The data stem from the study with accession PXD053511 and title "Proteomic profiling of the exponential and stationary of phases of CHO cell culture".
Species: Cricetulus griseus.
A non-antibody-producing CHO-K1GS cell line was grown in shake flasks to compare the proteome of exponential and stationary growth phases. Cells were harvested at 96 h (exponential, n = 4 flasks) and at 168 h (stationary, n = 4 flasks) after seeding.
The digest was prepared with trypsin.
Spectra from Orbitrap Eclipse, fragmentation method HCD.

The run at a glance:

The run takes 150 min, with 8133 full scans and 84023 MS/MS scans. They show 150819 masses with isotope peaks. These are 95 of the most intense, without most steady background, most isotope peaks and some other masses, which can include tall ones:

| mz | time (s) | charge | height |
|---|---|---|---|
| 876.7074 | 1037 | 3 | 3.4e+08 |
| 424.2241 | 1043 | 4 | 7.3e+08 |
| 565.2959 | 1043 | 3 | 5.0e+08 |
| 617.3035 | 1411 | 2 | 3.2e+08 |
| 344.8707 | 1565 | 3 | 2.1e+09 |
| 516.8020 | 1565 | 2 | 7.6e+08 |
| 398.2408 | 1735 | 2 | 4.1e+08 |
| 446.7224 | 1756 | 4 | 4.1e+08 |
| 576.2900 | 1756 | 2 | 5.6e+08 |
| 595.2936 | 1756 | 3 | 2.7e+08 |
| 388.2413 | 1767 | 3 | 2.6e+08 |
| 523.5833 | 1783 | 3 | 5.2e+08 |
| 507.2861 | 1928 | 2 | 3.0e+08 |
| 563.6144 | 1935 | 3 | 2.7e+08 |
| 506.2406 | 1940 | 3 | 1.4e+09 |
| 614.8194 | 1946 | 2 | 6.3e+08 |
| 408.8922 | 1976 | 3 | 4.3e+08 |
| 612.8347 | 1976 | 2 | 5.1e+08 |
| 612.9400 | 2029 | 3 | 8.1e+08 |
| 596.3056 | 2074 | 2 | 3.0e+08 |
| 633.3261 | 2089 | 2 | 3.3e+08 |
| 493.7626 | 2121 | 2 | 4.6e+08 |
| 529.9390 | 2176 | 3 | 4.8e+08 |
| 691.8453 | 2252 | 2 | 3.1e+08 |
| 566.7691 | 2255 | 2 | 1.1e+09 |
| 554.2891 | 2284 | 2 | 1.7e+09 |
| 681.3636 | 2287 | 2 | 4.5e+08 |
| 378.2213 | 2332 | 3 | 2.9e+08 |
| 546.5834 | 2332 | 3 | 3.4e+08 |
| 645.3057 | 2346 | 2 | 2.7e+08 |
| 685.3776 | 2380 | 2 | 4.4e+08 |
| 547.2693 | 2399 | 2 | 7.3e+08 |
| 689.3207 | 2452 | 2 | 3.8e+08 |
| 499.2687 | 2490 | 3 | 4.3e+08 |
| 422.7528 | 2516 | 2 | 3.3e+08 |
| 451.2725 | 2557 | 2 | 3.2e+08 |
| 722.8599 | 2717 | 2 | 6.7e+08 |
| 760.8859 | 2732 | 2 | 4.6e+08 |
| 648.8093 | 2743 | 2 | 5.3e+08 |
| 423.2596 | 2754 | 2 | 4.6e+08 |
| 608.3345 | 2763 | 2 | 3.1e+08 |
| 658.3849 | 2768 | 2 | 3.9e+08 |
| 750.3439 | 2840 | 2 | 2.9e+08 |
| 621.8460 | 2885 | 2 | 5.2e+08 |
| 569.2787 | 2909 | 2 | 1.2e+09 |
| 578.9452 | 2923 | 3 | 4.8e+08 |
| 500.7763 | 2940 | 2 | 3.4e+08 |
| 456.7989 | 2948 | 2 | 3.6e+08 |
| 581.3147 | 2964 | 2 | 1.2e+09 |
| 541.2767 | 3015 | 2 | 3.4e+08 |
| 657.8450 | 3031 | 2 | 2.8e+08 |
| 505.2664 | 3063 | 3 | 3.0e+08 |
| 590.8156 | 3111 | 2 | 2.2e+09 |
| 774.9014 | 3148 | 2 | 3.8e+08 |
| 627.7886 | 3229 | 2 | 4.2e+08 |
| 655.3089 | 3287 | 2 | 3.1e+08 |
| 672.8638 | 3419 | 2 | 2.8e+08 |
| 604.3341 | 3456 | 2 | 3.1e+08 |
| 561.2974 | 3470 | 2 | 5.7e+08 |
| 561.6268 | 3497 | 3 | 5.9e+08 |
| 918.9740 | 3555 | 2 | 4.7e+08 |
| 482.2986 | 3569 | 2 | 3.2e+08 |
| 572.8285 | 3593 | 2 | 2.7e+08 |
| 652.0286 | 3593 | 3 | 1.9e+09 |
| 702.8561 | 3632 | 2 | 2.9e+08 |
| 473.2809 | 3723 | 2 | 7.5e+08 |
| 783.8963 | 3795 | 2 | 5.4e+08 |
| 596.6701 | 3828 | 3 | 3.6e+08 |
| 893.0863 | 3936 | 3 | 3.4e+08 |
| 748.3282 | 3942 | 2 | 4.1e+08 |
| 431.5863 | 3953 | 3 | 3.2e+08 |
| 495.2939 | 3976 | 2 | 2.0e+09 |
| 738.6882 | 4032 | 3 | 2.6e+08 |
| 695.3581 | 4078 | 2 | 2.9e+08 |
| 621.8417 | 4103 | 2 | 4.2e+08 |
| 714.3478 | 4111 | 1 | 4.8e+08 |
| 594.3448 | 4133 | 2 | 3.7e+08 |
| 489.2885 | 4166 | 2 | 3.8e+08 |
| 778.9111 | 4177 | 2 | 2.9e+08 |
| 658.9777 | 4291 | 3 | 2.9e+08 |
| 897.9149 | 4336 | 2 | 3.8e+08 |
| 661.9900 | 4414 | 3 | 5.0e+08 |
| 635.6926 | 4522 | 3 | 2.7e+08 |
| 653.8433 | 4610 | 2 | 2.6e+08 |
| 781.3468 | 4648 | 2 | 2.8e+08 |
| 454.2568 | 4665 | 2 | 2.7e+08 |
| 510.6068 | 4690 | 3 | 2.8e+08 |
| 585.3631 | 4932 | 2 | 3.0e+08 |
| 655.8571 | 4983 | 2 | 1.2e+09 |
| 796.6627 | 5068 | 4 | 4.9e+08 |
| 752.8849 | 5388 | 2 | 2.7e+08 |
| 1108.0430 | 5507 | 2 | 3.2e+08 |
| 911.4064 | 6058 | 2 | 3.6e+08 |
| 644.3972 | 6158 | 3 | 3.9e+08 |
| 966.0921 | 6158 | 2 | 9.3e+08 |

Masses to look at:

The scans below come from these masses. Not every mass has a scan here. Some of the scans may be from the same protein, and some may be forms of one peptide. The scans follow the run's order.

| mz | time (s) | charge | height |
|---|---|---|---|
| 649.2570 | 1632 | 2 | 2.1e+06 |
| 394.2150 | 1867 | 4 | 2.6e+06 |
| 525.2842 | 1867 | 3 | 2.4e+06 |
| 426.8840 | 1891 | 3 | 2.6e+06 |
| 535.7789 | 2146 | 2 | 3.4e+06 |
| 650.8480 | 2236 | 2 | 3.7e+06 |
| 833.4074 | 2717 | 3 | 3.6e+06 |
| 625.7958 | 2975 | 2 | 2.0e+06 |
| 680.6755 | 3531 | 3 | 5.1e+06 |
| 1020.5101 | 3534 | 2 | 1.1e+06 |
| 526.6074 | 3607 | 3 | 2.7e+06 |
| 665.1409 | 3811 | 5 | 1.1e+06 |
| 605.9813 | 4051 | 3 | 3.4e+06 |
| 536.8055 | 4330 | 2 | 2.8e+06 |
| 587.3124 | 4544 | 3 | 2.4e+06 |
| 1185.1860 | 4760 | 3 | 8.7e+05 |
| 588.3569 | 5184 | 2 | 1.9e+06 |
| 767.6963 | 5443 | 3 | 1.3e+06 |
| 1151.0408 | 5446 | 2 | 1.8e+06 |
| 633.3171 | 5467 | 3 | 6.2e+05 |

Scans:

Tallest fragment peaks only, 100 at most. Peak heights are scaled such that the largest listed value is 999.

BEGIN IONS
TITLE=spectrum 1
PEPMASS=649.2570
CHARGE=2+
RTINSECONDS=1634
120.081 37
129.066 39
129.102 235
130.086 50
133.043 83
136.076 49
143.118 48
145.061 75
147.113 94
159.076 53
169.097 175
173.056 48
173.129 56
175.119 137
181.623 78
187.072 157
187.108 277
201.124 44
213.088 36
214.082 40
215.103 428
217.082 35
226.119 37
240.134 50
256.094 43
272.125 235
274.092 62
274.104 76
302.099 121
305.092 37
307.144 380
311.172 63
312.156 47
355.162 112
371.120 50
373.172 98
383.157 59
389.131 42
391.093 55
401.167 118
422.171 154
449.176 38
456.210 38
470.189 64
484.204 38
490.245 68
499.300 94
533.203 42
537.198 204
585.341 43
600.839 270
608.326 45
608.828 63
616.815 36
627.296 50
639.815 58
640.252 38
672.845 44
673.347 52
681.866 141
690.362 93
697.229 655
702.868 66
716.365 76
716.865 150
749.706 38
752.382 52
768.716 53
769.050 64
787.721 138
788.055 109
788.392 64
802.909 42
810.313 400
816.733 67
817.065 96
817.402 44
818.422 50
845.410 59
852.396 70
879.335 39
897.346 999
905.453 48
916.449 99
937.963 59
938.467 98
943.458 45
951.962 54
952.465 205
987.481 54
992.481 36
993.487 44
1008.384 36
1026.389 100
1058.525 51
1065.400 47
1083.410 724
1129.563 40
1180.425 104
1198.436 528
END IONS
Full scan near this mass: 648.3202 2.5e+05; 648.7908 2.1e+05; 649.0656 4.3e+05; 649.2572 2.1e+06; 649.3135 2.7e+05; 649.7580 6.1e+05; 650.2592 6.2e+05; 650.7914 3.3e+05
Fragment matches: 147.113 y1, 307.144 y2, 422.171 y3, 537.198 y4, 697.229 y5, 810.313 y6, 897.346 y7, 449.176 y7++, 1026.389 y8, 1083.410 y9, 1198.436 y10, 215.103 b2, 272.125 b3, 401.167 b4, 129.102 y1-H2O, 130.086 y1-NH3, 879.335 y7-H2O, 1008.384 y8-H2O, 1065.400 y9-H2O, 533.203 y9-H2O++, 1180.425 y10-H2O, 383.157 b4-H2O, 470.189 b5-H2O, 187.108 a2, 373.172 a4, 640.252 parent-H2O++, 145.061 int DG-CO, 159.076 int GE-CO, 173.056 int DG, 173.129 int SL-CO, 187.072 int GE, 201.124 int SL, 217.082 int ES, 256.094 int GES-H2O, 274.104 int GES, 302.099 int DGE, 389.131 int DGES, 391.093 int C[Carbamidomethyl]DD, 133.043 Imm-C(cam)
Best match: VDGESLC[Carbamidomethyl]DDC[Carbamidomethyl]K
Reliability: 0.99
Protein: SUN domain-containing protein 1 isoform 1 (H671_4g13330, A0A061I791)

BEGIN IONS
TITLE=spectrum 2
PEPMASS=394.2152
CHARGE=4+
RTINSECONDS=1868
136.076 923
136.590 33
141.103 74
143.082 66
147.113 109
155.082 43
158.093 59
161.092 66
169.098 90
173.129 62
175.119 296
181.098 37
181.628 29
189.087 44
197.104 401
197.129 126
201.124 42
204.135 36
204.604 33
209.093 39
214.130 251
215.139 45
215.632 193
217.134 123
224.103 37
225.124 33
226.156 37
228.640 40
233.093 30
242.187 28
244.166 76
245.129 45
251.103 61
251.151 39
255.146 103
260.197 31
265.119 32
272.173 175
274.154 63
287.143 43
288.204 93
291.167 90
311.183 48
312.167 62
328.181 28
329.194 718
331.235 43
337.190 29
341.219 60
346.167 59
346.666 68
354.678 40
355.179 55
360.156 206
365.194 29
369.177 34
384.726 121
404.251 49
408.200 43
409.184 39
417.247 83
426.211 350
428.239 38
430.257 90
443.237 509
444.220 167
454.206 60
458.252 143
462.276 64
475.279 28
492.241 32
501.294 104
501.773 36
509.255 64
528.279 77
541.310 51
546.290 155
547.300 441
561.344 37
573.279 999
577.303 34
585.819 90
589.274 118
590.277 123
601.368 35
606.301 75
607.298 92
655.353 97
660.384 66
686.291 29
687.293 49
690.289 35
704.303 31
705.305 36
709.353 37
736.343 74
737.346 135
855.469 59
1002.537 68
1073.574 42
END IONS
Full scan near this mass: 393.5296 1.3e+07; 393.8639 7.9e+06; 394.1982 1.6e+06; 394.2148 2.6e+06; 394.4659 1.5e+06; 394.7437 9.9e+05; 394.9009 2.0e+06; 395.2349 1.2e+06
Fragment matches: 147.113 y1, 204.135 y2, 291.167 y3, 404.251 y4, 541.310 y5, 655.353 y6, 328.181 y6++, 384.726 y7++, 855.469 y8, 428.239 y8++, 1002.537 y9, 501.773 y9++, 1073.574 y10, 585.819 y11++, 189.087 b2, 577.303 y11-NH3++, 161.092 a2
Best match: STSKPAFSINHLSGK
Reliability: 0.90
Protein: SUN domain-containing protein 1 isoform 1 (H671_4g13330, A0A061I791)
Another precursor seems to contribute: GRPFDYNGPR (3+), giving 175.119 y1, 214.130 b2, 272.173 y2, 311.183 b3, 329.194 y3, 443.237 y4, 458.252 b4, 573.279 b5, 606.301 y5, 736.343 b6

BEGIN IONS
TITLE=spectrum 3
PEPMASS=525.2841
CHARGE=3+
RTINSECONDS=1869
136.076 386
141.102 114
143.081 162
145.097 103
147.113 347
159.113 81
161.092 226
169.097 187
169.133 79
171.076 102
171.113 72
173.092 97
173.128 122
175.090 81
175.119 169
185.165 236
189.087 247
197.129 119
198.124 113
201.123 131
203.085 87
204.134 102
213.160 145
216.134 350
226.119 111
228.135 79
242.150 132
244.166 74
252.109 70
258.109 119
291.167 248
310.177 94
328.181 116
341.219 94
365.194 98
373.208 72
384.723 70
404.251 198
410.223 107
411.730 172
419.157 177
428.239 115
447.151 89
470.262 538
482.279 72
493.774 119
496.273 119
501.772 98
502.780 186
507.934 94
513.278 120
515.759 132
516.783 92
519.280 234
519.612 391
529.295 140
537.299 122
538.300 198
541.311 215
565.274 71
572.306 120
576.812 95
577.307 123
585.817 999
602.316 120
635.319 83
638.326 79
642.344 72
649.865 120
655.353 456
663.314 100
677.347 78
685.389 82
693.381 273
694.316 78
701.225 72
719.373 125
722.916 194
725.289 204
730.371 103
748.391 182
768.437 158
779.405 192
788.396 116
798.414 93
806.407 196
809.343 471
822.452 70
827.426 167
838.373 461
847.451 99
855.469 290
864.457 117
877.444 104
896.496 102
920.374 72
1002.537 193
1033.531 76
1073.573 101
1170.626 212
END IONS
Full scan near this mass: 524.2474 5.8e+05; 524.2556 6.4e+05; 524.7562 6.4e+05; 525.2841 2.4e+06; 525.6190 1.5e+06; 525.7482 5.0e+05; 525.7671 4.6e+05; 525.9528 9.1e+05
The same neutral mass as scan 2, at another charge and at about the same time. Recurring here: that scan's y6++, y7++, y8, y8++, y9, y9++, y10 and y11++.
Fragment matches: 147.113 y1, 204.134 y2, 291.167 y3, 404.251 y4, 541.311 y5, 655.353 y6, 328.181 y6++, 768.437 y7, 384.723 y7++, 855.469 y8, 428.239 y8++, 1002.537 y9, 501.772 y9++, 1073.573 y10, 1170.626 y11, 585.817 y11++, 649.865 y12++, 693.381 y13++, 496.273 y14+++, 189.087 b2, 572.306 b6, 719.373 b7, 806.407 b8, 1033.531 b10, 642.344 b12++, 638.326 y6-NH3, 576.812 y11-H2O++, 577.307 y11-NH3++, 171.076 b2-H2O, 258.109 b3-H2O, 788.396 b8-H2O, 677.347 b13-NH3++, 161.092 a2, 519.280 parent-H2O+++, 519.612 parent-NH3+++, 141.102 int PA-CO, 169.097 int PA, 173.128 int SI-CO, 198.124 int SK-H2O, 201.123 int SI, 216.134 int SK, 228.135 int IN, 252.109 int NH, 365.194 int INH
Best match: STSKPAFSINHLSGK
Reliability: 0.99
Protein: SUN domain-containing protein 1 isoform 1 (H671_4g13330, A0A061I791)

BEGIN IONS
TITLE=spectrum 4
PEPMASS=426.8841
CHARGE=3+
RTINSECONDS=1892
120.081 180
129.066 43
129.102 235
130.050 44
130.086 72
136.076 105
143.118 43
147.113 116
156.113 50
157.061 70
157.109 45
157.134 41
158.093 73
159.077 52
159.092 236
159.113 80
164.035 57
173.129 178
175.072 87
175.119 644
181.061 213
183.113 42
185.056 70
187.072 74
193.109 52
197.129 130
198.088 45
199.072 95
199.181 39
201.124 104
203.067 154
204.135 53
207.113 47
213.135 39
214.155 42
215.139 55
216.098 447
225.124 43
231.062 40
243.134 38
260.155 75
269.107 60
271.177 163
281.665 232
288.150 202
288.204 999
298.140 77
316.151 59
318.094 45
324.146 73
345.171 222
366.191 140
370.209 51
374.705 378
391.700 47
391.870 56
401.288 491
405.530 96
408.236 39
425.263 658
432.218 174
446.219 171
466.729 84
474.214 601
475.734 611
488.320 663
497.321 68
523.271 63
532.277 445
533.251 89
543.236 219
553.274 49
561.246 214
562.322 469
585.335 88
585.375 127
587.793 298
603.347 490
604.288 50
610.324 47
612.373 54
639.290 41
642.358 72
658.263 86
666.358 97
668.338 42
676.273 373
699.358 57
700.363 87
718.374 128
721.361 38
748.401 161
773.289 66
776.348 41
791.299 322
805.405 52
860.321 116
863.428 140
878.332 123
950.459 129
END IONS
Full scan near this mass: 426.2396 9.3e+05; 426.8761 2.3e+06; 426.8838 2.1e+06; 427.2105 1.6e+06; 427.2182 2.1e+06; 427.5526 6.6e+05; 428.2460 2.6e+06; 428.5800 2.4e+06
Fragment matches: 175.119 y1, 288.204 y2, 425.263 y3, 213.135 y3++, 562.322 y4, 281.665 y4++, 748.401 y5, 374.705 y5++, 863.428 y6, 432.218 y6++, 950.459 y7, 475.734 y7++, 532.277 y8++, 216.098 b2, 157.109 y1-H2O, 158.093 y1-NH3, 271.177 y2-NH3, 408.236 y3-NH3, 366.191 y5-NH3++, 466.729 y7-H2O++, 523.271 y8-H2O++, 587.793 y9-NH3++, 198.088 b2-H2O, 199.072 b2-NH3, 173.129 int LS-CO, 175.072 int SD-CO, 183.113 int LS-H2O, 185.056 int SD-H2O, 201.124 int LS, 203.067 int SD, 298.140 int LSD-H2O, 316.151 int LSD, 324.146 int WH, 159.092 Imm-W
Best match: SQLSDWHHLR
Reliability: 0.99
Protein: SUN domain-containing protein 1 isoform 1 (H671_4g13330, A0A061I791)
Another precursor seems to contribute: RMGESDDSILR (3+), giving 288.150 b2, 345.171 b3, 401.288 y3, 474.214 b4, 488.320 y4, 561.246 b5, 603.347 y5, 676.273 b6, 718.374 y6, 791.299 b7, 805.405 y7, 878.332 b8

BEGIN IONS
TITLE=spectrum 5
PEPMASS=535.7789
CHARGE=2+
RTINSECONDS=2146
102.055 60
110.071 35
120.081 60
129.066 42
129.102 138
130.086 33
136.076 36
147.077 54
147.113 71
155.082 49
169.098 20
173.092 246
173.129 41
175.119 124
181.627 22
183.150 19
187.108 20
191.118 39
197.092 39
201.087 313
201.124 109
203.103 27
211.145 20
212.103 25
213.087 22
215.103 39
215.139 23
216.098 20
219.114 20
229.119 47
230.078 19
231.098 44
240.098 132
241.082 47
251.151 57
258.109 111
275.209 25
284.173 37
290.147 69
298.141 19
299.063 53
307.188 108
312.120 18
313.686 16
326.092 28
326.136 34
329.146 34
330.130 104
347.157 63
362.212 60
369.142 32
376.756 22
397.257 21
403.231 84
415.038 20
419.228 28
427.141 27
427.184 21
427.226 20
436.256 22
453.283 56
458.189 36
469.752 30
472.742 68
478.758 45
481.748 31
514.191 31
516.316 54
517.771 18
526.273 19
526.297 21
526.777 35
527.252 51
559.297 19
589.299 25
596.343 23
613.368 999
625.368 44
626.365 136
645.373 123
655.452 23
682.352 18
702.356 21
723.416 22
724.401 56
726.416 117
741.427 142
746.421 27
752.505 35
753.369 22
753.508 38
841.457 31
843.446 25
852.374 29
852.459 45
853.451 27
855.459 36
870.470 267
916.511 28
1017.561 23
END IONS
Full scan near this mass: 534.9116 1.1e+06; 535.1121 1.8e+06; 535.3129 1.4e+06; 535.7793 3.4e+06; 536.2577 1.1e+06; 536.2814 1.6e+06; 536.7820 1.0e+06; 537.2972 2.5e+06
Fragment matches: 175.119 y1, 290.147 y2, 403.231 y3, 516.316 y4, 613.368 y5, 307.188 y5++, 741.427 y6, 870.470 y7, 201.087 b2, 330.130 b3, 458.189 b4, 596.343 y5-NH3, 723.416 y6-H2O, 724.401 y6-NH3, 362.212 y6-H2O++, 852.459 y7-H2O, 853.451 y7-NH3, 427.226 y7-NH3++, 312.120 b3-H2O, 173.092 a2, 526.777 parent-H2O++, 183.150 int PL-CO, 201.124 int LD-CO, 211.145 int PL, 229.119 int LD, 240.098 int EQ-H2O, 258.109 int EQ, 102.055 Imm-E
Best match: AEEQPLLDR
Reliability: 0.99
Protein: SUN domain-containing protein 1 isoform 1 (H671_4g13330, A0A061I791)

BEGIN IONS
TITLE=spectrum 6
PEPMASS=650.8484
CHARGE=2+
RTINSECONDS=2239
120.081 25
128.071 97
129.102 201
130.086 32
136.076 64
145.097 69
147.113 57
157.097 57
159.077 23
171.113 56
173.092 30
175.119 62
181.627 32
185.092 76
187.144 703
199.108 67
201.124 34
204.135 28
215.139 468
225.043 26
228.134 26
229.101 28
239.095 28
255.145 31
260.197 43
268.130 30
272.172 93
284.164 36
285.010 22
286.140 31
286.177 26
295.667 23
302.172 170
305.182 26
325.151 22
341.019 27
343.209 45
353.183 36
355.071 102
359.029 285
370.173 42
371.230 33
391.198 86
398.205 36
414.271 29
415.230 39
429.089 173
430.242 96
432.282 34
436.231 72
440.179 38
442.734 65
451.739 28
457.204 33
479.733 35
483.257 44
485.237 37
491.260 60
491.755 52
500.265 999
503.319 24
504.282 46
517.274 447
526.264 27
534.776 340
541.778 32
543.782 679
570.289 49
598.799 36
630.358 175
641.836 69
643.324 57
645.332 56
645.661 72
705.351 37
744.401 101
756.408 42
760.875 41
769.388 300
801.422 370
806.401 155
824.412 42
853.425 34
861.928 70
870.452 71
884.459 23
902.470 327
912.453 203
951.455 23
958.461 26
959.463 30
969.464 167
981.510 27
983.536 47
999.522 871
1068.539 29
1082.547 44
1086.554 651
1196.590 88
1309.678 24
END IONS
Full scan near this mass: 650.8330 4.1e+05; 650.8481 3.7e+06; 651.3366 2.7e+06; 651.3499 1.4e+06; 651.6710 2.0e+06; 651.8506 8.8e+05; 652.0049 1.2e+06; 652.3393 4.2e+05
Fragment matches: 175.119 y1, 272.172 y2, 343.209 y3, 430.242 y4, 517.274 y5, 630.358 y6, 744.401 y7, 801.422 y8, 902.470 y9, 451.739 y9++, 999.522 y10, 1086.554 y11, 543.782 y11++, 215.139 b2, 302.172 b3, 255.145 y2-NH3, 884.459 y9-H2O, 442.734 y9-H2O++, 981.510 y10-H2O, 491.260 y10-H2O++, 491.755 y10-NH3++, 1068.539 y11-H2O, 534.776 y11-H2O++, 284.164 b3-H2O, 187.144 a2, 641.836 parent-H2O++, 157.097 int SP-CO, 159.077 int TG, 171.113 int PT-CO, 185.092 int SP, 199.108 int PT, 201.124 int LS, 228.134 int NI, 268.130 int SPT-H2O, 286.140 int SPT, 370.173 int PTGN, 483.257 int PTGNI, 570.289 int PTGNIS
Best match: TLSPTGNISSAPR
Reliability: 0.99
Protein: SUN domain-containing protein 1 isoform 1 (H671_4g13330, A0A061I791)
Another precursor seems to contribute: KTGQPMINLYTDRETGK (3+), giving 147.113 y1, 204.135 y2, 305.182 y3, 415.230 b4, 643.324 b6, 705.351 y6, 756.408 b7, 806.401 y7, 870.452 b8, 969.464 y8, 983.536 b9, 1082.547 y9, 1196.590 y10, 1309.678 y11

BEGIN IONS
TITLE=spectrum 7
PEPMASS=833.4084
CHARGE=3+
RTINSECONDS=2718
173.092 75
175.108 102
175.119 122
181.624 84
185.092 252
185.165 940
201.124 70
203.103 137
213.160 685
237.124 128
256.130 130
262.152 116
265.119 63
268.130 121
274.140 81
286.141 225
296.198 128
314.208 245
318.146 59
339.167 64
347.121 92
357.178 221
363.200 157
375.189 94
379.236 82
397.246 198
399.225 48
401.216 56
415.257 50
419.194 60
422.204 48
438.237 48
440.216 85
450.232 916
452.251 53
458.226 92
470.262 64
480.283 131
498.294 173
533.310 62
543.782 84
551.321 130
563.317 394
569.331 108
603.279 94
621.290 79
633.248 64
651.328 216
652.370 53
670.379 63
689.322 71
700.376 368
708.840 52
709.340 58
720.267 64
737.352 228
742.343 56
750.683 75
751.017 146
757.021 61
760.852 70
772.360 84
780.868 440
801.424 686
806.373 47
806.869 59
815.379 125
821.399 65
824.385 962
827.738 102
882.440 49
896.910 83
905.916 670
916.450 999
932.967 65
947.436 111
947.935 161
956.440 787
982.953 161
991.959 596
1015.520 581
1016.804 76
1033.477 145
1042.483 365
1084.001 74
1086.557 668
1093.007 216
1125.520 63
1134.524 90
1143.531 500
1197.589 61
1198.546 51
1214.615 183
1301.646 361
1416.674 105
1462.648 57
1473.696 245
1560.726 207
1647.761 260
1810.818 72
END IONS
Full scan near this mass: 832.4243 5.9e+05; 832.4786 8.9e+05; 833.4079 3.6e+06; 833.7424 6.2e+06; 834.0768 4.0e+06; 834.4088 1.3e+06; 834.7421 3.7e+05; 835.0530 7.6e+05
Fragment matches: 175.119 y1, 262.152 y2, 363.200 y3, 450.232 y4, 563.317 y5, 700.376 y6, 801.424 y7, 401.216 y7++, 916.450 y8, 1015.520 y9, 1086.557 y10, 543.782 y10++, 1214.615 y11, 1301.646 y12, 651.328 y12++, 1416.674 y13, 708.840 y13++, 1473.696 y14, 737.352 y14++, 1560.726 y15, 780.868 y15++, 1647.761 y16, 824.385 y16++, 1810.818 y17, 905.916 y17++, 956.440 y18++, 991.959 y19++, 1042.483 y20++, 1093.007 y21++, 1143.531 y22++, 213.160 b2, 314.208 b3, 415.257 b4, 1197.589 y11-NH3, 772.360 y15-NH3++, 815.379 y16-H2O++, 896.910 y17-H2O++, 947.436 y18-H2O++, 947.935 y18-NH3++, 982.953 y19-H2O++, 1033.477 y20-H2O++, 1084.001 y21-H2O++, 1134.524 y22-H2O++, 296.198 b3-H2O, 397.246 b4-H2O, 498.294 b5-H2O, 569.331 b6-H2O, 670.379 b7-H2O, 185.165 a2, 827.738 parent-NH3+++, 173.092 int TA, 175.108 int TT-CO, 185.092 int TT-H2O, 201.124 int VT, 203.103 int TT, 237.124 int TY-CO, 256.130 int TTA-H2O, 265.119 int TY, 274.140 int TTA, 286.141 int AVD, 347.121 int SSGD, 375.189 int TTTA, 709.340 y13++ isotope
Best match: LVTTTATYSSGDSQAVDTHISTSR
Reliability: 0.99
Protein: SUN domain-containing protein 1 isoform 1 (H671_4g13330, A0A061I791)

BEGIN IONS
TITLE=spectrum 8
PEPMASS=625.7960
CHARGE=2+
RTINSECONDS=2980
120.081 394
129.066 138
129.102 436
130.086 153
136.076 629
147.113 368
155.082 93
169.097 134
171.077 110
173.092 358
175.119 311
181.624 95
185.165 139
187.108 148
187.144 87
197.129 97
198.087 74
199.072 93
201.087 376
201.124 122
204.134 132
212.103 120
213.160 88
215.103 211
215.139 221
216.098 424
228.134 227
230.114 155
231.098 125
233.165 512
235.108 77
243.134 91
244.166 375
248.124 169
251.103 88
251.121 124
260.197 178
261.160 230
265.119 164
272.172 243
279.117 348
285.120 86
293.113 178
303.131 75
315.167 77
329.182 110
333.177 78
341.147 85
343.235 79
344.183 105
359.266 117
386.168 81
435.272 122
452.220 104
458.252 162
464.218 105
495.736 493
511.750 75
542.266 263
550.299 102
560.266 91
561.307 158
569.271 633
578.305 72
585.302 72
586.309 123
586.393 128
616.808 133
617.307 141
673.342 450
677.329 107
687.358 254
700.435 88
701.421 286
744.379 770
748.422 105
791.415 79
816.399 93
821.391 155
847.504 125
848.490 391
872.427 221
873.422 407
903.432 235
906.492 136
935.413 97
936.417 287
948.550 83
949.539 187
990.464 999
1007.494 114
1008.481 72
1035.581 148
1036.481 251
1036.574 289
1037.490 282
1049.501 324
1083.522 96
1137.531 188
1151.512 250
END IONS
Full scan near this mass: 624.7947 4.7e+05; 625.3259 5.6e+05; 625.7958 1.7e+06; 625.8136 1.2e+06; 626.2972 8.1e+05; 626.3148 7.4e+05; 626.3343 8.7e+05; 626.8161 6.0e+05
Fragment matches: 175.119 y1, 272.172 y2, 458.252 y3, 586.309 y4, 673.342 y5, 744.379 y6, 873.422 y7, 1036.481 y8, 1151.512 y9, 215.103 b2, 187.108 a2, 136.076 Imm-Y, 1037.490 y8 isotope
Best match: VDYEASQWPR
Reliability: 0.99
Protein: SUN domain-containing protein 1 isoform 1 (H671_4g13330, A0A061I791)
Another precursor seems to contribute: IFSSEHDIFR (2+), giving 261.160 b2, 435.272 y3, 550.299 y4, 687.358 y5, 816.399 y6, 903.432 y7, 990.464 y8, 1137.531 y9

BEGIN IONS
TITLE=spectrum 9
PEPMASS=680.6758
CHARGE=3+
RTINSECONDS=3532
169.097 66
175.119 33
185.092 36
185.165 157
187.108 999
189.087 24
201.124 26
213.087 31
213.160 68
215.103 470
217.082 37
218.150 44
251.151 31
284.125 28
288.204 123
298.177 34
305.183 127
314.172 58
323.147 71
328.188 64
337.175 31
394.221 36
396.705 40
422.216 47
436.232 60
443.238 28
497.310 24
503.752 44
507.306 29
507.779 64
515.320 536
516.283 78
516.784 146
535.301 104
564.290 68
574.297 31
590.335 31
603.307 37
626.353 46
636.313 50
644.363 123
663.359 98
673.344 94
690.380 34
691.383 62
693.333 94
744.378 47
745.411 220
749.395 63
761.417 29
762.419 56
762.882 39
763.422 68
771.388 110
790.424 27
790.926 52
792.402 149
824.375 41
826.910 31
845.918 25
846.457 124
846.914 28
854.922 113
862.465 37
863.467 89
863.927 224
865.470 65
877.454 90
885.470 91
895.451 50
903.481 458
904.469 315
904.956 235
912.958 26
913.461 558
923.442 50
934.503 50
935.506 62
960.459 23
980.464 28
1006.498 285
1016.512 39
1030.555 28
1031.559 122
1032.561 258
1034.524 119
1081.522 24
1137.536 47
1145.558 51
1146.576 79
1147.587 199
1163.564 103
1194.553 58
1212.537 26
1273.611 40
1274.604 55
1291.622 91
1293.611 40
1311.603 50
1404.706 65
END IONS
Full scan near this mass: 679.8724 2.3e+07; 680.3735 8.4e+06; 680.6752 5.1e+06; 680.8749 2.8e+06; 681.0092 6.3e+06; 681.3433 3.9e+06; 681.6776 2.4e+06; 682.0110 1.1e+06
Fragment matches: 218.150 y2, 305.183 y3, 515.320 y5, 644.363 y6, 745.411 y7, 846.457 y8, 903.481 y9, 1034.524 y10, 1163.564 y11, 1291.622 y12, 1404.706 y13, 771.388 y14++, 863.927 y16++, 913.461 y17++, 215.103 b2, 314.172 b3, 636.313 b6, 749.395 b7, 877.454 b8, 1006.498 b9, 503.752 b9++, 1137.536 b10, 1194.553 b11, 201.124 y2-NH3, 497.310 y5-H2O, 626.353 y6-H2O, 885.470 y9-H2O, 443.238 y9-H2O++, 1016.512 y10-H2O, 1145.558 y11-H2O, 1273.611 y12-H2O, 1274.604 y12-NH3, 826.910 y15-NH3++, 854.922 y16-H2O++, 904.956 y17-NH3++, 187.108 a2, 251.151 int HL, 298.177 int PLS, 323.147 int GQH, 422.216 int VGQH, 436.232 int GQHL
Best match: DVVGQHLQEMGTTEPLSAK
Reliability: 0.99
Protein: SUN domain-containing protein 1 isoform 1 (H671_4g13330, A0A061I791)
Another precursor seems to contribute: VIDPATATSVDLR (2+), giving 175.119 y1, 213.160 b2, 288.204 y2, 328.188 b3, 690.380 y6, 761.417 y7, 862.465 y8, 1030.555 y10

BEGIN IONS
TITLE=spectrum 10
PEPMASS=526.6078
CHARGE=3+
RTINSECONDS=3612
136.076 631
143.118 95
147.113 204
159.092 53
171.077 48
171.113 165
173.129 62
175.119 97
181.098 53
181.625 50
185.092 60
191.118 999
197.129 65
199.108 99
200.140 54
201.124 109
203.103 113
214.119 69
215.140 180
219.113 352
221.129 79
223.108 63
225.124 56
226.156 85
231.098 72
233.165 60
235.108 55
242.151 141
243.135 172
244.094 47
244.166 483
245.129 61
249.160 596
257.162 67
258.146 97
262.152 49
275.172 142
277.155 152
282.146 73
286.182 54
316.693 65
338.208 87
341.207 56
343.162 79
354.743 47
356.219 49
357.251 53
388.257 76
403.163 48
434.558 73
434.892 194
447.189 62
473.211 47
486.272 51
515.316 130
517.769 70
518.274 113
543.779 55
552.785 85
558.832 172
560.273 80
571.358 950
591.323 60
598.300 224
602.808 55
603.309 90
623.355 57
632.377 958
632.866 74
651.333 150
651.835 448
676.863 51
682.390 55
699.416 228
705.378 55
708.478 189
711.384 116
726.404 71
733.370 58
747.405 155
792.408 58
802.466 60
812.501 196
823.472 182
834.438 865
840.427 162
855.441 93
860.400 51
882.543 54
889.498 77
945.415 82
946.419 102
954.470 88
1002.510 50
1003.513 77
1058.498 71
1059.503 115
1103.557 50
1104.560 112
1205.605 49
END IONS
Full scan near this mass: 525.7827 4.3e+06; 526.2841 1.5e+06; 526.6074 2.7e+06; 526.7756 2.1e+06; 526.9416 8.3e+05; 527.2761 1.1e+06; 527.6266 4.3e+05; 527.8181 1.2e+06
Fragment matches: 147.113 y1, 244.166 y2, 357.251 y3, 623.355 y5, 855.441 y7, 1002.510 y8, 1103.557 y9, 602.808 y10++, 651.333 y11++, 434.558 y11+++, 277.155 b2, 226.156 y2-H2O, 249.160 a2, 136.076 Imm-Y
Best match: IYPTTFTMEHIPK
Reliability: 0.99
Protein: SUN domain-containing protein 1 isoform 1 (H671_4g13330, A0A061I791)

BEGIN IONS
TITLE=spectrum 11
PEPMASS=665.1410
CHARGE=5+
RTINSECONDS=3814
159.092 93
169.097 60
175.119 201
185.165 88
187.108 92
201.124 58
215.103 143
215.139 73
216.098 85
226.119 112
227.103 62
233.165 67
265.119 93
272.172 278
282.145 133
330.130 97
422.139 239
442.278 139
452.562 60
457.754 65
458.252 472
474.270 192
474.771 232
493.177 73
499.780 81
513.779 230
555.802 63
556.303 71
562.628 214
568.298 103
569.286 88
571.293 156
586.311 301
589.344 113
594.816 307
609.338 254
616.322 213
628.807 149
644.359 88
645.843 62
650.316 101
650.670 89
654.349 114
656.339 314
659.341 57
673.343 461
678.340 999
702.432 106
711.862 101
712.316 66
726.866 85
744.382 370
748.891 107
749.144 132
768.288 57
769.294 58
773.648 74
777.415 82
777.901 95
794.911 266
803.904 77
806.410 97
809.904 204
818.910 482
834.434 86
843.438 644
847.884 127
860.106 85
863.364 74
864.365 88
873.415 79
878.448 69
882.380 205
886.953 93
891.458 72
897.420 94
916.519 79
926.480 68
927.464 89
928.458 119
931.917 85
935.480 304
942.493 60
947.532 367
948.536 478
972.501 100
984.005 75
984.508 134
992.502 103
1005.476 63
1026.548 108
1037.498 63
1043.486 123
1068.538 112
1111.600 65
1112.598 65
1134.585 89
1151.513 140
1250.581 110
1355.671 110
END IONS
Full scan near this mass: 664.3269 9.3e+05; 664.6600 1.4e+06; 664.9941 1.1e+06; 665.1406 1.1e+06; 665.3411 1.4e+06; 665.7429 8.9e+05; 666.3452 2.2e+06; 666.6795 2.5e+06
Compared with scan 8, this peptide measures about 2071.09 Da heavier. Recurring here: that scan's y1, y2, y3, y4, y5, y6, y7 and y9.
Fragment matches: 175.119 y1, 272.172 y2, 458.252 y3, 586.311 y4, 673.343 y5, 744.382 y6, 873.415 y7, 1151.513 y9, 1250.581 y10, 794.911 y13++, 843.438 y14++, 562.628 y14+++, 886.953 y15++, 935.480 y16++, 984.005 y17++, 656.339 y17+++, 215.103 b2, 330.130 b3, 712.316 b7, 1005.476 b9, 628.807 b12++, 1355.671 b13, 678.340 b13++, 452.562 b13+++, 726.866 b14++, 818.910 b16++, 972.501 b19++, 860.106 b24+++, 568.298 y4-H2O, 569.286 y4-NH3, 834.434 y14-H2O++, 878.448 y15-NH3++, 926.480 y16-H2O++, 809.904 b16-H2O++, 1134.585 b22-H2O++, 187.108 a2, 216.098 int SQ, 227.103 int PE, 282.145 int PPS, 159.092 Imm-W, 984.508 y17++ isotope
Best match: VDDPEGVHRPGPVPPSPPLKVDYEASQWPR
Reliability: 0.99
Protein: SUN domain-containing protein 1 isoform 1 (H671_4g13330, A0A061I791)

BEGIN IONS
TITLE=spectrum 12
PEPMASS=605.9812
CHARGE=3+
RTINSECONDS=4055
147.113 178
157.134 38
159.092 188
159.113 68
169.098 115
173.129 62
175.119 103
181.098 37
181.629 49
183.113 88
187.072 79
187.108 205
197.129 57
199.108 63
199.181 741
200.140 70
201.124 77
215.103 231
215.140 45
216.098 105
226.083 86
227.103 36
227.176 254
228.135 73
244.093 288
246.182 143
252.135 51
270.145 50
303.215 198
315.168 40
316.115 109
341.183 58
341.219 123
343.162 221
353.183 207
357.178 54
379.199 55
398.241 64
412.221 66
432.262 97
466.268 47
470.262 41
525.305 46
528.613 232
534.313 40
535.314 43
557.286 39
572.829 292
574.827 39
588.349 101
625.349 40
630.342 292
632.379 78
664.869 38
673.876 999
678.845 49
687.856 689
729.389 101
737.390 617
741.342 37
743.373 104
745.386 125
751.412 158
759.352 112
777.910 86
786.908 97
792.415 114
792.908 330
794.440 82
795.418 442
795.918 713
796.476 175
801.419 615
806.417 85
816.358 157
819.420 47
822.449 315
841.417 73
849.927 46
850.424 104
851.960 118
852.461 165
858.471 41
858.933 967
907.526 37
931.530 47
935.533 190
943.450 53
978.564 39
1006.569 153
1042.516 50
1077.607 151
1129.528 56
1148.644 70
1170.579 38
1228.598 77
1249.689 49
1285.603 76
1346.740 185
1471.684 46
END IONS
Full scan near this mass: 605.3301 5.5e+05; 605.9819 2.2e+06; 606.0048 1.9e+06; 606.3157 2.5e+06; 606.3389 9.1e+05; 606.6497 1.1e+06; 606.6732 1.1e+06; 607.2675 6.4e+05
Fragment matches: 147.113 y1, 246.182 y2, 432.262 y3, 632.379 y5, 931.530 y8, 466.268 y8++, 572.829 y10++, 630.342 y11++, 687.856 y12++, 737.390 y13++, 801.419 y14++, 858.933 y15++, 215.103 b2, 343.162 b3, 535.314 y9-H2O++, 678.845 y12-H2O++, 792.415 y14-H2O++, 792.908 y14-NH3++, 849.927 y15-H2O++, 850.424 y15-NH3++, 187.108 a2, 315.168 a3, 159.092 Imm-W
Best match: VDQVDDGREGLSLWVK
Reliability: 0.99
Protein: SUN domain-containing protein 1 isoform 1 (H671_4g13330, A0A061I791)

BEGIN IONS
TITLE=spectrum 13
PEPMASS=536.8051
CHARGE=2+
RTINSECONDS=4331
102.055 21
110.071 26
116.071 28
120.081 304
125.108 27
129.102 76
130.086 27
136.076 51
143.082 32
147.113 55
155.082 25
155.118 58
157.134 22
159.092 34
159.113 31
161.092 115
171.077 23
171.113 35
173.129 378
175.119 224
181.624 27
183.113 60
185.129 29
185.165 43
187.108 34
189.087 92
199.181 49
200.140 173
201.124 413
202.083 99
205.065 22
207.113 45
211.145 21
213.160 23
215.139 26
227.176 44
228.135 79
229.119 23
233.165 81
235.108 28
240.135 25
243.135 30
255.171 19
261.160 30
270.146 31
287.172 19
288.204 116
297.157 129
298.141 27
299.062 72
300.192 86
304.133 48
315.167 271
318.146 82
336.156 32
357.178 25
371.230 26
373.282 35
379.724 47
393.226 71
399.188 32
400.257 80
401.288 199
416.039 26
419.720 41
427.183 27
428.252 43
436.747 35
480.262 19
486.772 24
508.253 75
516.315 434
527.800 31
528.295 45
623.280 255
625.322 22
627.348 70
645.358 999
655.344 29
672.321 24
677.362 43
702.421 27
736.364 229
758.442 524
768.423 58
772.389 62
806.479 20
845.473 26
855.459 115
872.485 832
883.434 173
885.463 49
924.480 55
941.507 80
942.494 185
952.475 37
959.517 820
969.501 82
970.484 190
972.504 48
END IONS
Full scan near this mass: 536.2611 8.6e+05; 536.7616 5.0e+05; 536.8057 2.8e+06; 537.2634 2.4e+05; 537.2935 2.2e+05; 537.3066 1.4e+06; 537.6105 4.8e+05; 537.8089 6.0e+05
Fragment matches: 175.119 y1, 288.204 y2, 401.288 y3, 516.315 y4, 645.358 y5, 758.442 y6, 379.724 y6++, 872.485 y7, 436.747 y7++, 959.517 y8, 480.262 y8++, 201.124 b2, 315.167 b3, 428.252 b4, 672.321 b6, 627.348 y5-H2O, 855.459 y7-NH3, 941.507 y8-H2O, 942.494 y8-NH3, 183.113 b2-H2O, 297.157 b3-H2O, 298.141 b3-NH3, 173.129 a2, 287.172 a3, 400.257 a4, 527.800 parent-H2O++, 528.295 parent-NH3++, 199.181 int IL-CO, 200.140 int NL-CO, 202.083 int SN, 215.139 int LE-CO, 227.176 int IL, 228.135 int NL, 229.119 int DI, 243.135 int LE, 357.178 int NLE, 102.055 Imm-E
Best match: LSNLEDILR
Reliability: 0.99
Protein: SUN domain-containing protein 1 isoform 1 (H671_4g13330, A0A061I791)

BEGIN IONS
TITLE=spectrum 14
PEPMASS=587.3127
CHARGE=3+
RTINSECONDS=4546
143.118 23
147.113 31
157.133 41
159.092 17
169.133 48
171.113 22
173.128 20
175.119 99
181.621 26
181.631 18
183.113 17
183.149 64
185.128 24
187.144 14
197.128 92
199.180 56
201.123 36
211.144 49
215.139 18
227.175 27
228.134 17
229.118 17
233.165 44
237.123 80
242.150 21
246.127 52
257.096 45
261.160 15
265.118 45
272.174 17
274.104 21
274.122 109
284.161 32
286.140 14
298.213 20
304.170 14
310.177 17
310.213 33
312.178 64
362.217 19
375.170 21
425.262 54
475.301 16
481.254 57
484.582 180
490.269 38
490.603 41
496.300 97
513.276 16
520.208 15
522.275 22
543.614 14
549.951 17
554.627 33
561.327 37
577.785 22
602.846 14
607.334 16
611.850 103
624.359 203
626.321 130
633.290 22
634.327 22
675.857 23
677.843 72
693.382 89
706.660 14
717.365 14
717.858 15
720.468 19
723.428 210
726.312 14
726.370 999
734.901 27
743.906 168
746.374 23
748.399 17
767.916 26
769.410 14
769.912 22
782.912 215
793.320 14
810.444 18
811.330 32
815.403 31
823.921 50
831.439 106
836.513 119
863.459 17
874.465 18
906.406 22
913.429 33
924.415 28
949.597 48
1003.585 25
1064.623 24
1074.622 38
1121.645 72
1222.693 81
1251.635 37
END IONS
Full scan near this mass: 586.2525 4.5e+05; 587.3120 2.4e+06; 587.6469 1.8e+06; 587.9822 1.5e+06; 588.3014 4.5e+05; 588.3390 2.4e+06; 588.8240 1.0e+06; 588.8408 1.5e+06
Fragment matches: 175.119 y1, 312.178 y2, 425.262 y3, 496.300 y4, 624.359 y5, 723.428 y6, 362.217 y6++, 836.513 y7, 949.597 y8, 475.301 y8++, 1064.623 y9, 1121.645 y10, 561.327 y10++, 1222.693 y11, 611.850 y11++, 693.382 y12++, 743.906 y13++, 823.921 y14++, 274.122 b2, 375.170 b3, 811.330 b7, 924.415 b8, 607.334 y5-NH3, 304.170 y5-NH3++, 602.846 y11-H2O++, 734.901 y13-H2O++, 815.403 y14-NH3++, 793.320 b7-H2O, 906.406 b8-H2O, 246.127 a2, 274.104 int TGD, 286.140 int GDL
Best match: LC[Carbamidomethyl]TYTGDLLVQALHR
Reliability: 0.99
Protein: SUN domain-containing protein 1 isoform 1 (H671_4g13330, A0A061I791)

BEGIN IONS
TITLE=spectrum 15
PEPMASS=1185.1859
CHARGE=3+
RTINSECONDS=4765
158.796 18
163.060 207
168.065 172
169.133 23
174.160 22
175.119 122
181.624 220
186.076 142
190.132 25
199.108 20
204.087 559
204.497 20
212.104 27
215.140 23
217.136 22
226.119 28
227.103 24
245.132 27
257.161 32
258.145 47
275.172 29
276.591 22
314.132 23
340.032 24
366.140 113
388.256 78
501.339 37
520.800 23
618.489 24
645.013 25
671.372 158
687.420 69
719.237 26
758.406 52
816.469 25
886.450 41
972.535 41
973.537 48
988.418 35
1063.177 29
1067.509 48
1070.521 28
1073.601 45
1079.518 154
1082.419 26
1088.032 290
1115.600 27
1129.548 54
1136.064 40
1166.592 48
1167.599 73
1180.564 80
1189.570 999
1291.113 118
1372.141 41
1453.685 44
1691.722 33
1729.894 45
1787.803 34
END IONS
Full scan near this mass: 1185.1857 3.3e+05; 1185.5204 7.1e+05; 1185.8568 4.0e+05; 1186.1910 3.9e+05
Fragment matches: 275.172 y2, 388.256 y3, 501.339 y4, 687.420 y5, 816.469 y6, 1073.601 y9, 245.132 b2, 988.418 b8, 1787.803 b15, 257.161 y2-H2O, 258.145 y2-NH3, 217.136 a2, 168.065 ox HexNAc-2H2O, 186.076 ox HexNAc-H2O, 204.087 ox HexNAc, 366.140 ox HexHexNAc, 1088.032 Y0++, 1189.570 Y1++, 1291.113 Y2++, 1372.141 Y3++
Best match: LMFSEDQHN[Glycan:HexNAc2Hex6]GSLEWLLQK
Reliability: 0.90
Protein: SUN domain-containing protein 1 isoform 1 (H671_4g13330, A0A061I791)

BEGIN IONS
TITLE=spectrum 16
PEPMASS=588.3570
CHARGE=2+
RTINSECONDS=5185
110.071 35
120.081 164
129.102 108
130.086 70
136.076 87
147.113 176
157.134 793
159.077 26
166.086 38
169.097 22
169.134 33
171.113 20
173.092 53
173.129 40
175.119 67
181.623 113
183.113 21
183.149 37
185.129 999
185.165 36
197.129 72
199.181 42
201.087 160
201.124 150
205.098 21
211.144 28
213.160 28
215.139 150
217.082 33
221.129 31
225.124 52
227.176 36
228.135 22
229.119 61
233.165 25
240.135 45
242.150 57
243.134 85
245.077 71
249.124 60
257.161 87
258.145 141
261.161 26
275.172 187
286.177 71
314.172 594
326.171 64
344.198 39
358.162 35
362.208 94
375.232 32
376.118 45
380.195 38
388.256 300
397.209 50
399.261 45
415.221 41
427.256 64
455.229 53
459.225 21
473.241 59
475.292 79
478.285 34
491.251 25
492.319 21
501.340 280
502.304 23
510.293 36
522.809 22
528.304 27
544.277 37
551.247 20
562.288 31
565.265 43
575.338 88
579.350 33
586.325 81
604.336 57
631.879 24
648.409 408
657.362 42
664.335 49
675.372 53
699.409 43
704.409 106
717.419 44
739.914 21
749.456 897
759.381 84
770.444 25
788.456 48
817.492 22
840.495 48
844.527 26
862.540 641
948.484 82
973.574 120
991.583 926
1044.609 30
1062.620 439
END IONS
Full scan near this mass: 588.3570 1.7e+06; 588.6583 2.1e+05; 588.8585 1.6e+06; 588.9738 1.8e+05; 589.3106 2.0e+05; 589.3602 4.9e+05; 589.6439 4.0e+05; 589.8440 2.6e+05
Fragment matches: 147.113 y1, 275.172 y2, 388.256 y3, 501.340 y4, 648.409 y5, 749.456 y6, 375.232 y6++, 862.540 y7, 991.583 y8, 1062.620 y9, 185.129 b2, 314.172 b3, 427.256 b4, 528.304 b5, 675.372 b6, 788.456 b7, 129.102 y1-H2O, 130.086 y1-NH3, 257.161 y2-H2O, 258.145 y2-NH3, 844.527 y7-H2O, 973.574 y8-H2O, 1044.609 y9-H2O, 522.809 y9-H2O++, 510.293 b5-H2O, 657.362 b6-H2O, 770.444 b7-H2O, 157.134 a2, 286.177 a3, 399.261 a4, 579.350 parent-H2O++, 173.092 int AE-CO, 197.129 int LT-H2O, 199.181 int LL-CO, 201.087 int AE, 215.139 int LT, 221.129 int TF-CO, 225.124 int EL-H2O, 227.176 int LL, 233.165 int FL-CO, 242.150 int LQ, 243.134 int EL, 249.124 int TF, 261.161 int FL, 344.198 int LTF-H2O, 362.208 int LTF, 415.221 int AELT, 475.292 int LTFL, 491.251 int ELTF, 502.304 int FLLQ, 120.081 Imm-F
Best match: LAELTFLLQK
Reliability: 0.99
Protein: SUN domain-containing protein 1 isoform 1 (H671_4g13330, A0A061I791)

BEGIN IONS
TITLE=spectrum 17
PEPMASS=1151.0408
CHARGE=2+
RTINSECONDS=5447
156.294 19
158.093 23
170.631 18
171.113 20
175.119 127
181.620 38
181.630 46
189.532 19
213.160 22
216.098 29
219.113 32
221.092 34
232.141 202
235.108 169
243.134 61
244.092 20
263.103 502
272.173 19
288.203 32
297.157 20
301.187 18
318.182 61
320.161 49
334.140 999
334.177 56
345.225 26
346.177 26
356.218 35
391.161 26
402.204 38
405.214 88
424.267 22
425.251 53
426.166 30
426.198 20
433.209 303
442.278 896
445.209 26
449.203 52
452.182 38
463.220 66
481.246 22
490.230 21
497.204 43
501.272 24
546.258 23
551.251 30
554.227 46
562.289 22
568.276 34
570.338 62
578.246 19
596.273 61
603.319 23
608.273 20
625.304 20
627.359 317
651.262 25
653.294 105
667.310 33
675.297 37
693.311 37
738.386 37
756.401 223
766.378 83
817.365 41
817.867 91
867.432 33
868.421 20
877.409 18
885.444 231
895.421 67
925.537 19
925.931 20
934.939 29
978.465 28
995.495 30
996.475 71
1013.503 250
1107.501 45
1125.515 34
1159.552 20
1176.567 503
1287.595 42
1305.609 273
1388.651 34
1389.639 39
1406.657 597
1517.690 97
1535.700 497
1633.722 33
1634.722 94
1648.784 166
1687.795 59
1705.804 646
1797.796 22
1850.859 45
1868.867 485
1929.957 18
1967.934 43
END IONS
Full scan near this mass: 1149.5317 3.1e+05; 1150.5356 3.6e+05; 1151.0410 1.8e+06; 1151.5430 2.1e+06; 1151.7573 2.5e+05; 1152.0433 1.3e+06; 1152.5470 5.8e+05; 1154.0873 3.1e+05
Fragment matches: 175.119 y1, 232.141 y2, 345.225 y3, 442.278 y4, 570.338 y5, 627.359 y6, 756.401 y7, 885.444 y8, 1013.503 y9, 1176.567 y10, 1305.609 y11, 1406.657 y12, 1535.700 y13, 1648.784 y14, 1705.804 y15, 1868.867 y16, 934.939 y16++, 1967.934 y17, 263.103 b2, 334.140 b3, 433.209 b4, 596.273 b5, 653.294 b6, 766.378 b7, 895.421 b8, 996.475 b9, 1125.515 b10, 158.093 y1-NH3, 424.267 y4-H2O, 425.251 y4-NH3, 738.386 y7-H2O, 867.432 y8-H2O, 868.421 y8-NH3, 995.495 y9-H2O, 1287.595 y11-H2O, 1388.651 y12-H2O, 1389.639 y12-NH3, 1517.690 y13-H2O, 1687.795 y15-H2O, 1850.859 y16-H2O, 925.931 y16-H2O++, 877.409 b8-H2O, 978.465 b9-H2O, 1107.501 b10-H2O, 235.108 a2, 405.214 a4, 568.276 a5, 171.113 int AV, 219.113 int FA, 221.092 int YG, 243.134 int LE, 318.182 int FAV, 320.161 int VYG, 334.177 int AVY, 463.220 int YGLE, 481.246 int FAVY
Best match: DFAVYGLETEYQEEGQPLGR
Reliability: 0.99
Protein: SUN domain-containing protein 1 isoform 1 (H671_4g13330, A0A061I791)

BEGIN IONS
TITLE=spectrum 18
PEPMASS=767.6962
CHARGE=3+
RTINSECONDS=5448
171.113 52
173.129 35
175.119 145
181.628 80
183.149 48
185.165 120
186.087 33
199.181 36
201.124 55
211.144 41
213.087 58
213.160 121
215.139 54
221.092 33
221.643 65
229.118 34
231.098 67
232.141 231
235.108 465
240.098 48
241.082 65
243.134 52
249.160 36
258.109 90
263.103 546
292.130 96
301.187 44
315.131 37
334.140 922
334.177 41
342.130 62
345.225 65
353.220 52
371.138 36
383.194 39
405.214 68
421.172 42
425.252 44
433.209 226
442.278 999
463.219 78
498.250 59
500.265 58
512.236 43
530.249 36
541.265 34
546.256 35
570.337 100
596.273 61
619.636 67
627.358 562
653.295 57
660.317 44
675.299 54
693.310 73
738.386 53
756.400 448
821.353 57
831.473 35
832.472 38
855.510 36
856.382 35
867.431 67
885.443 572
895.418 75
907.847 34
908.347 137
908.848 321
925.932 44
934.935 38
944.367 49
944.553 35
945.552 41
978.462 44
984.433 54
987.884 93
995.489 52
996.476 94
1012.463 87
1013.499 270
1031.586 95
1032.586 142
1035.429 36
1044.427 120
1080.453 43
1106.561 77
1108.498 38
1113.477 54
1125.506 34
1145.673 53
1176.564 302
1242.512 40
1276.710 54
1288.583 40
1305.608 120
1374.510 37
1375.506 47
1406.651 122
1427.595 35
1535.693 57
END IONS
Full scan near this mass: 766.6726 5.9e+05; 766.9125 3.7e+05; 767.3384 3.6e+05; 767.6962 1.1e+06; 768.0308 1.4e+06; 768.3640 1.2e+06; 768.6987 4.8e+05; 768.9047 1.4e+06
Same neutral mass as scan 17, at another charge and at about the same time. The peaks in common include that scan's y7, y8, y9, y10, y11, y12, y13 and y16++.
Fragment matches: 175.119 y1, 232.141 y2, 345.225 y3, 442.278 y4, 221.643 y4++, 570.337 y5, 627.358 y6, 756.400 y7, 885.443 y8, 1013.499 y9, 1176.564 y10, 1305.608 y11, 1406.651 y12, 1535.693 y13, 934.935 y16++, 263.103 b2, 334.140 b3, 433.209 b4, 596.273 b5, 653.295 b6, 895.418 b8, 996.476 b9, 1125.506 b10, 1288.583 b11, 425.252 y4-NH3, 738.386 y7-H2O, 867.431 y8-H2O, 995.489 y9-H2O, 498.250 y9-H2O++, 925.932 y16-H2O++, 978.462 b9-H2O, 235.108 a2, 405.214 a4, 171.113 int AV, 183.149 int PL-CO, 186.087 int GQ, 211.144 int PL, 213.087 int ET-H2O, 215.139 int LE-CO, 221.092 int YG, 231.098 int ET, 240.098 int QE-H2O, 243.134 int LE, 258.109 int QE, 292.130 int YQ, 315.131 int EGQ, 334.177 int AVY, 421.172 int EYQ, 463.219 int YGLE
Best match: DFAVYGLETEYQEEGQPLGR
Reliability: 0.99
Protein: SUN domain-containing protein 1 isoform 1 (H671_4g13330, A0A061I791)

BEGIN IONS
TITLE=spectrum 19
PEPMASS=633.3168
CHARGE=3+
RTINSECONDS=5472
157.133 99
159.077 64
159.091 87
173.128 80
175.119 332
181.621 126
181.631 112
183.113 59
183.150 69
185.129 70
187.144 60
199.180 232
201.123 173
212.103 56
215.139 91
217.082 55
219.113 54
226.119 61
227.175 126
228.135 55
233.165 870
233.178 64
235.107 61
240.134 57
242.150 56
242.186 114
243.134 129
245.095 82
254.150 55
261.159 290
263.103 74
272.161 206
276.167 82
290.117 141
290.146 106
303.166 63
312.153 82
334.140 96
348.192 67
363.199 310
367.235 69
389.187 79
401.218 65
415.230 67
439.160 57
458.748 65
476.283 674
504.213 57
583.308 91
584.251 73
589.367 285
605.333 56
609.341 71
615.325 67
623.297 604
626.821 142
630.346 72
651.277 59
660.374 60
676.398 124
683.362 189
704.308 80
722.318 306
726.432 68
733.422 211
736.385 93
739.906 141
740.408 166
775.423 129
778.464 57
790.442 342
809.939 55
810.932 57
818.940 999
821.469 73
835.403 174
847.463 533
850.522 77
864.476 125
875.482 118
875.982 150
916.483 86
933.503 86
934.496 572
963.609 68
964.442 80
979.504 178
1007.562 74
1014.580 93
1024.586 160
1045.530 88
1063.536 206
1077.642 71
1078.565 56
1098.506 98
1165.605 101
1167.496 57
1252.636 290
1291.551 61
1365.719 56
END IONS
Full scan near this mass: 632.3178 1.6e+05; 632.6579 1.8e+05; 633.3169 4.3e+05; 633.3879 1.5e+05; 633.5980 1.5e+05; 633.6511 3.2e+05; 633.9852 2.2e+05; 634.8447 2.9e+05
Fragment matches: 175.119 y1, 276.167 y2, 363.199 y3, 476.283 y4, 589.367 y5, 676.398 y6, 733.422 y7, 790.442 y8, 847.463 y9, 934.496 y10, 1063.536 y11, 159.077 b2, 290.117 b3, 389.187 b4, 504.213 b5, 651.277 b6, 722.318 b7, 835.403 b8, 964.442 b9, 415.230 y9-H2O++, 916.483 y10-H2O, 458.748 y10-H2O++, 1045.530 y11-H2O, 615.325 y13-H2O++, 704.308 b7-H2O, 334.140 int DFA
Best match: TGMVDFALESGGGSILSTR
Reliability: 0.99
Protein: SUN domain-containing protein 1 isoform 1 (H671_4g13330, A0A061I791)

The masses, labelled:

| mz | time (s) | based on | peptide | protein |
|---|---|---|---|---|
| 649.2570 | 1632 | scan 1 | VDGESLC[Carbamidomethyl]DDC[Carbamidomethyl]K | SUN domain-containing protein 1 isoform 1 (A0A061I791) |
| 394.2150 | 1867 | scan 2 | STSKPAFSINHLSGK | SUN domain-containing protein 1 isoform 1 (A0A061I791) |
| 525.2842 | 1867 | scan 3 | STSKPAFSINHLSGK | SUN domain-containing protein 1 isoform 1 (A0A061I791) |
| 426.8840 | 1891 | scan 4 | SQLSDWHHLR | SUN domain-containing protein 1 isoform 1 (A0A061I791) |
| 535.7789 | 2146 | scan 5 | AEEQPLLDR | SUN domain-containing protein 1 isoform 1 (A0A061I791) |
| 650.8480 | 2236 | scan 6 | TLSPTGNISSAPR | SUN domain-containing protein 1 isoform 1 (A0A061I791) |
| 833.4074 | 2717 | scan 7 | LVTTTATYSSGDSQAVDTHISTSR | SUN domain-containing protein 1 isoform 1 (A0A061I791) |
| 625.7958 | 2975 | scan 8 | VDYEASQWPR | SUN domain-containing protein 1 isoform 1 (A0A061I791) |
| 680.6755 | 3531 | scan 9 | DVVGQHLQEMGTTEPLSAK | SUN domain-containing protein 1 isoform 1 (A0A061I791) |
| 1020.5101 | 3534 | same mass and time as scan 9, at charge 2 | DVVGQHLQEMGTTEPLSAK | SUN domain-containing protein 1 isoform 1 (A0A061I791) |
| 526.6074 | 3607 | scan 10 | IYPTTFTMEHIPK | SUN domain-containing protein 1 isoform 1 (A0A061I791) |
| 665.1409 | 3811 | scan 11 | VDDPEGVHRPGPVPPSPPLKVDYEASQWPR | SUN domain-containing protein 1 isoform 1 (A0A061I791) |
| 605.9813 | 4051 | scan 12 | VDQVDDGREGLSLWVK | SUN domain-containing protein 1 isoform 1 (A0A061I791) |
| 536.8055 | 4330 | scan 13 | LSNLEDILR | SUN domain-containing protein 1 isoform 1 (A0A061I791) |
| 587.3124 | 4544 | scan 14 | LC[Carbamidomethyl]TYTGDLLVQALHR | SUN domain-containing protein 1 isoform 1 (A0A061I791) |
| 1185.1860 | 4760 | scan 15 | LMFSEDQHN[Glycan:HexNAc2Hex6]GSLEWLLQK | SUN domain-containing protein 1 isoform 1 (A0A061I791) |
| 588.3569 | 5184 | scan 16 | LAELTFLLQK | SUN domain-containing protein 1 isoform 1 (A0A061I791) |
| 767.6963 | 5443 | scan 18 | DFAVYGLETEYQEEGQPLGR | SUN domain-containing protein 1 isoform 1 (A0A061I791) |
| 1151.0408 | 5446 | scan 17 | DFAVYGLETEYQEEGQPLGR | SUN domain-containing protein 1 isoform 1 (A0A061I791) |
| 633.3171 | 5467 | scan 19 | TGMVDFALESGGGSILSTR | SUN domain-containing protein 1 isoform 1 (A0A061I791) |

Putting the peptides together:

- Scans 1, 2, 3, 4, 5, 6, 7, 8, 9, 10, 11, 12, 13, 14, 15, 16, 17, 18 and 19: 17 peptides of SUN domain-containing protein 1 isoform 1 (H671_4g13330, A0A061I791). These scans cover residues 821-844, 861-875, 1067-1077, 1105-1119, 1223-1252, 1274-1283, 1288-1322, 1336-1344, 1368-1376, 1389-1398, 1414-1431, 1506-1524 and 1581-1626 of its 1679 residues.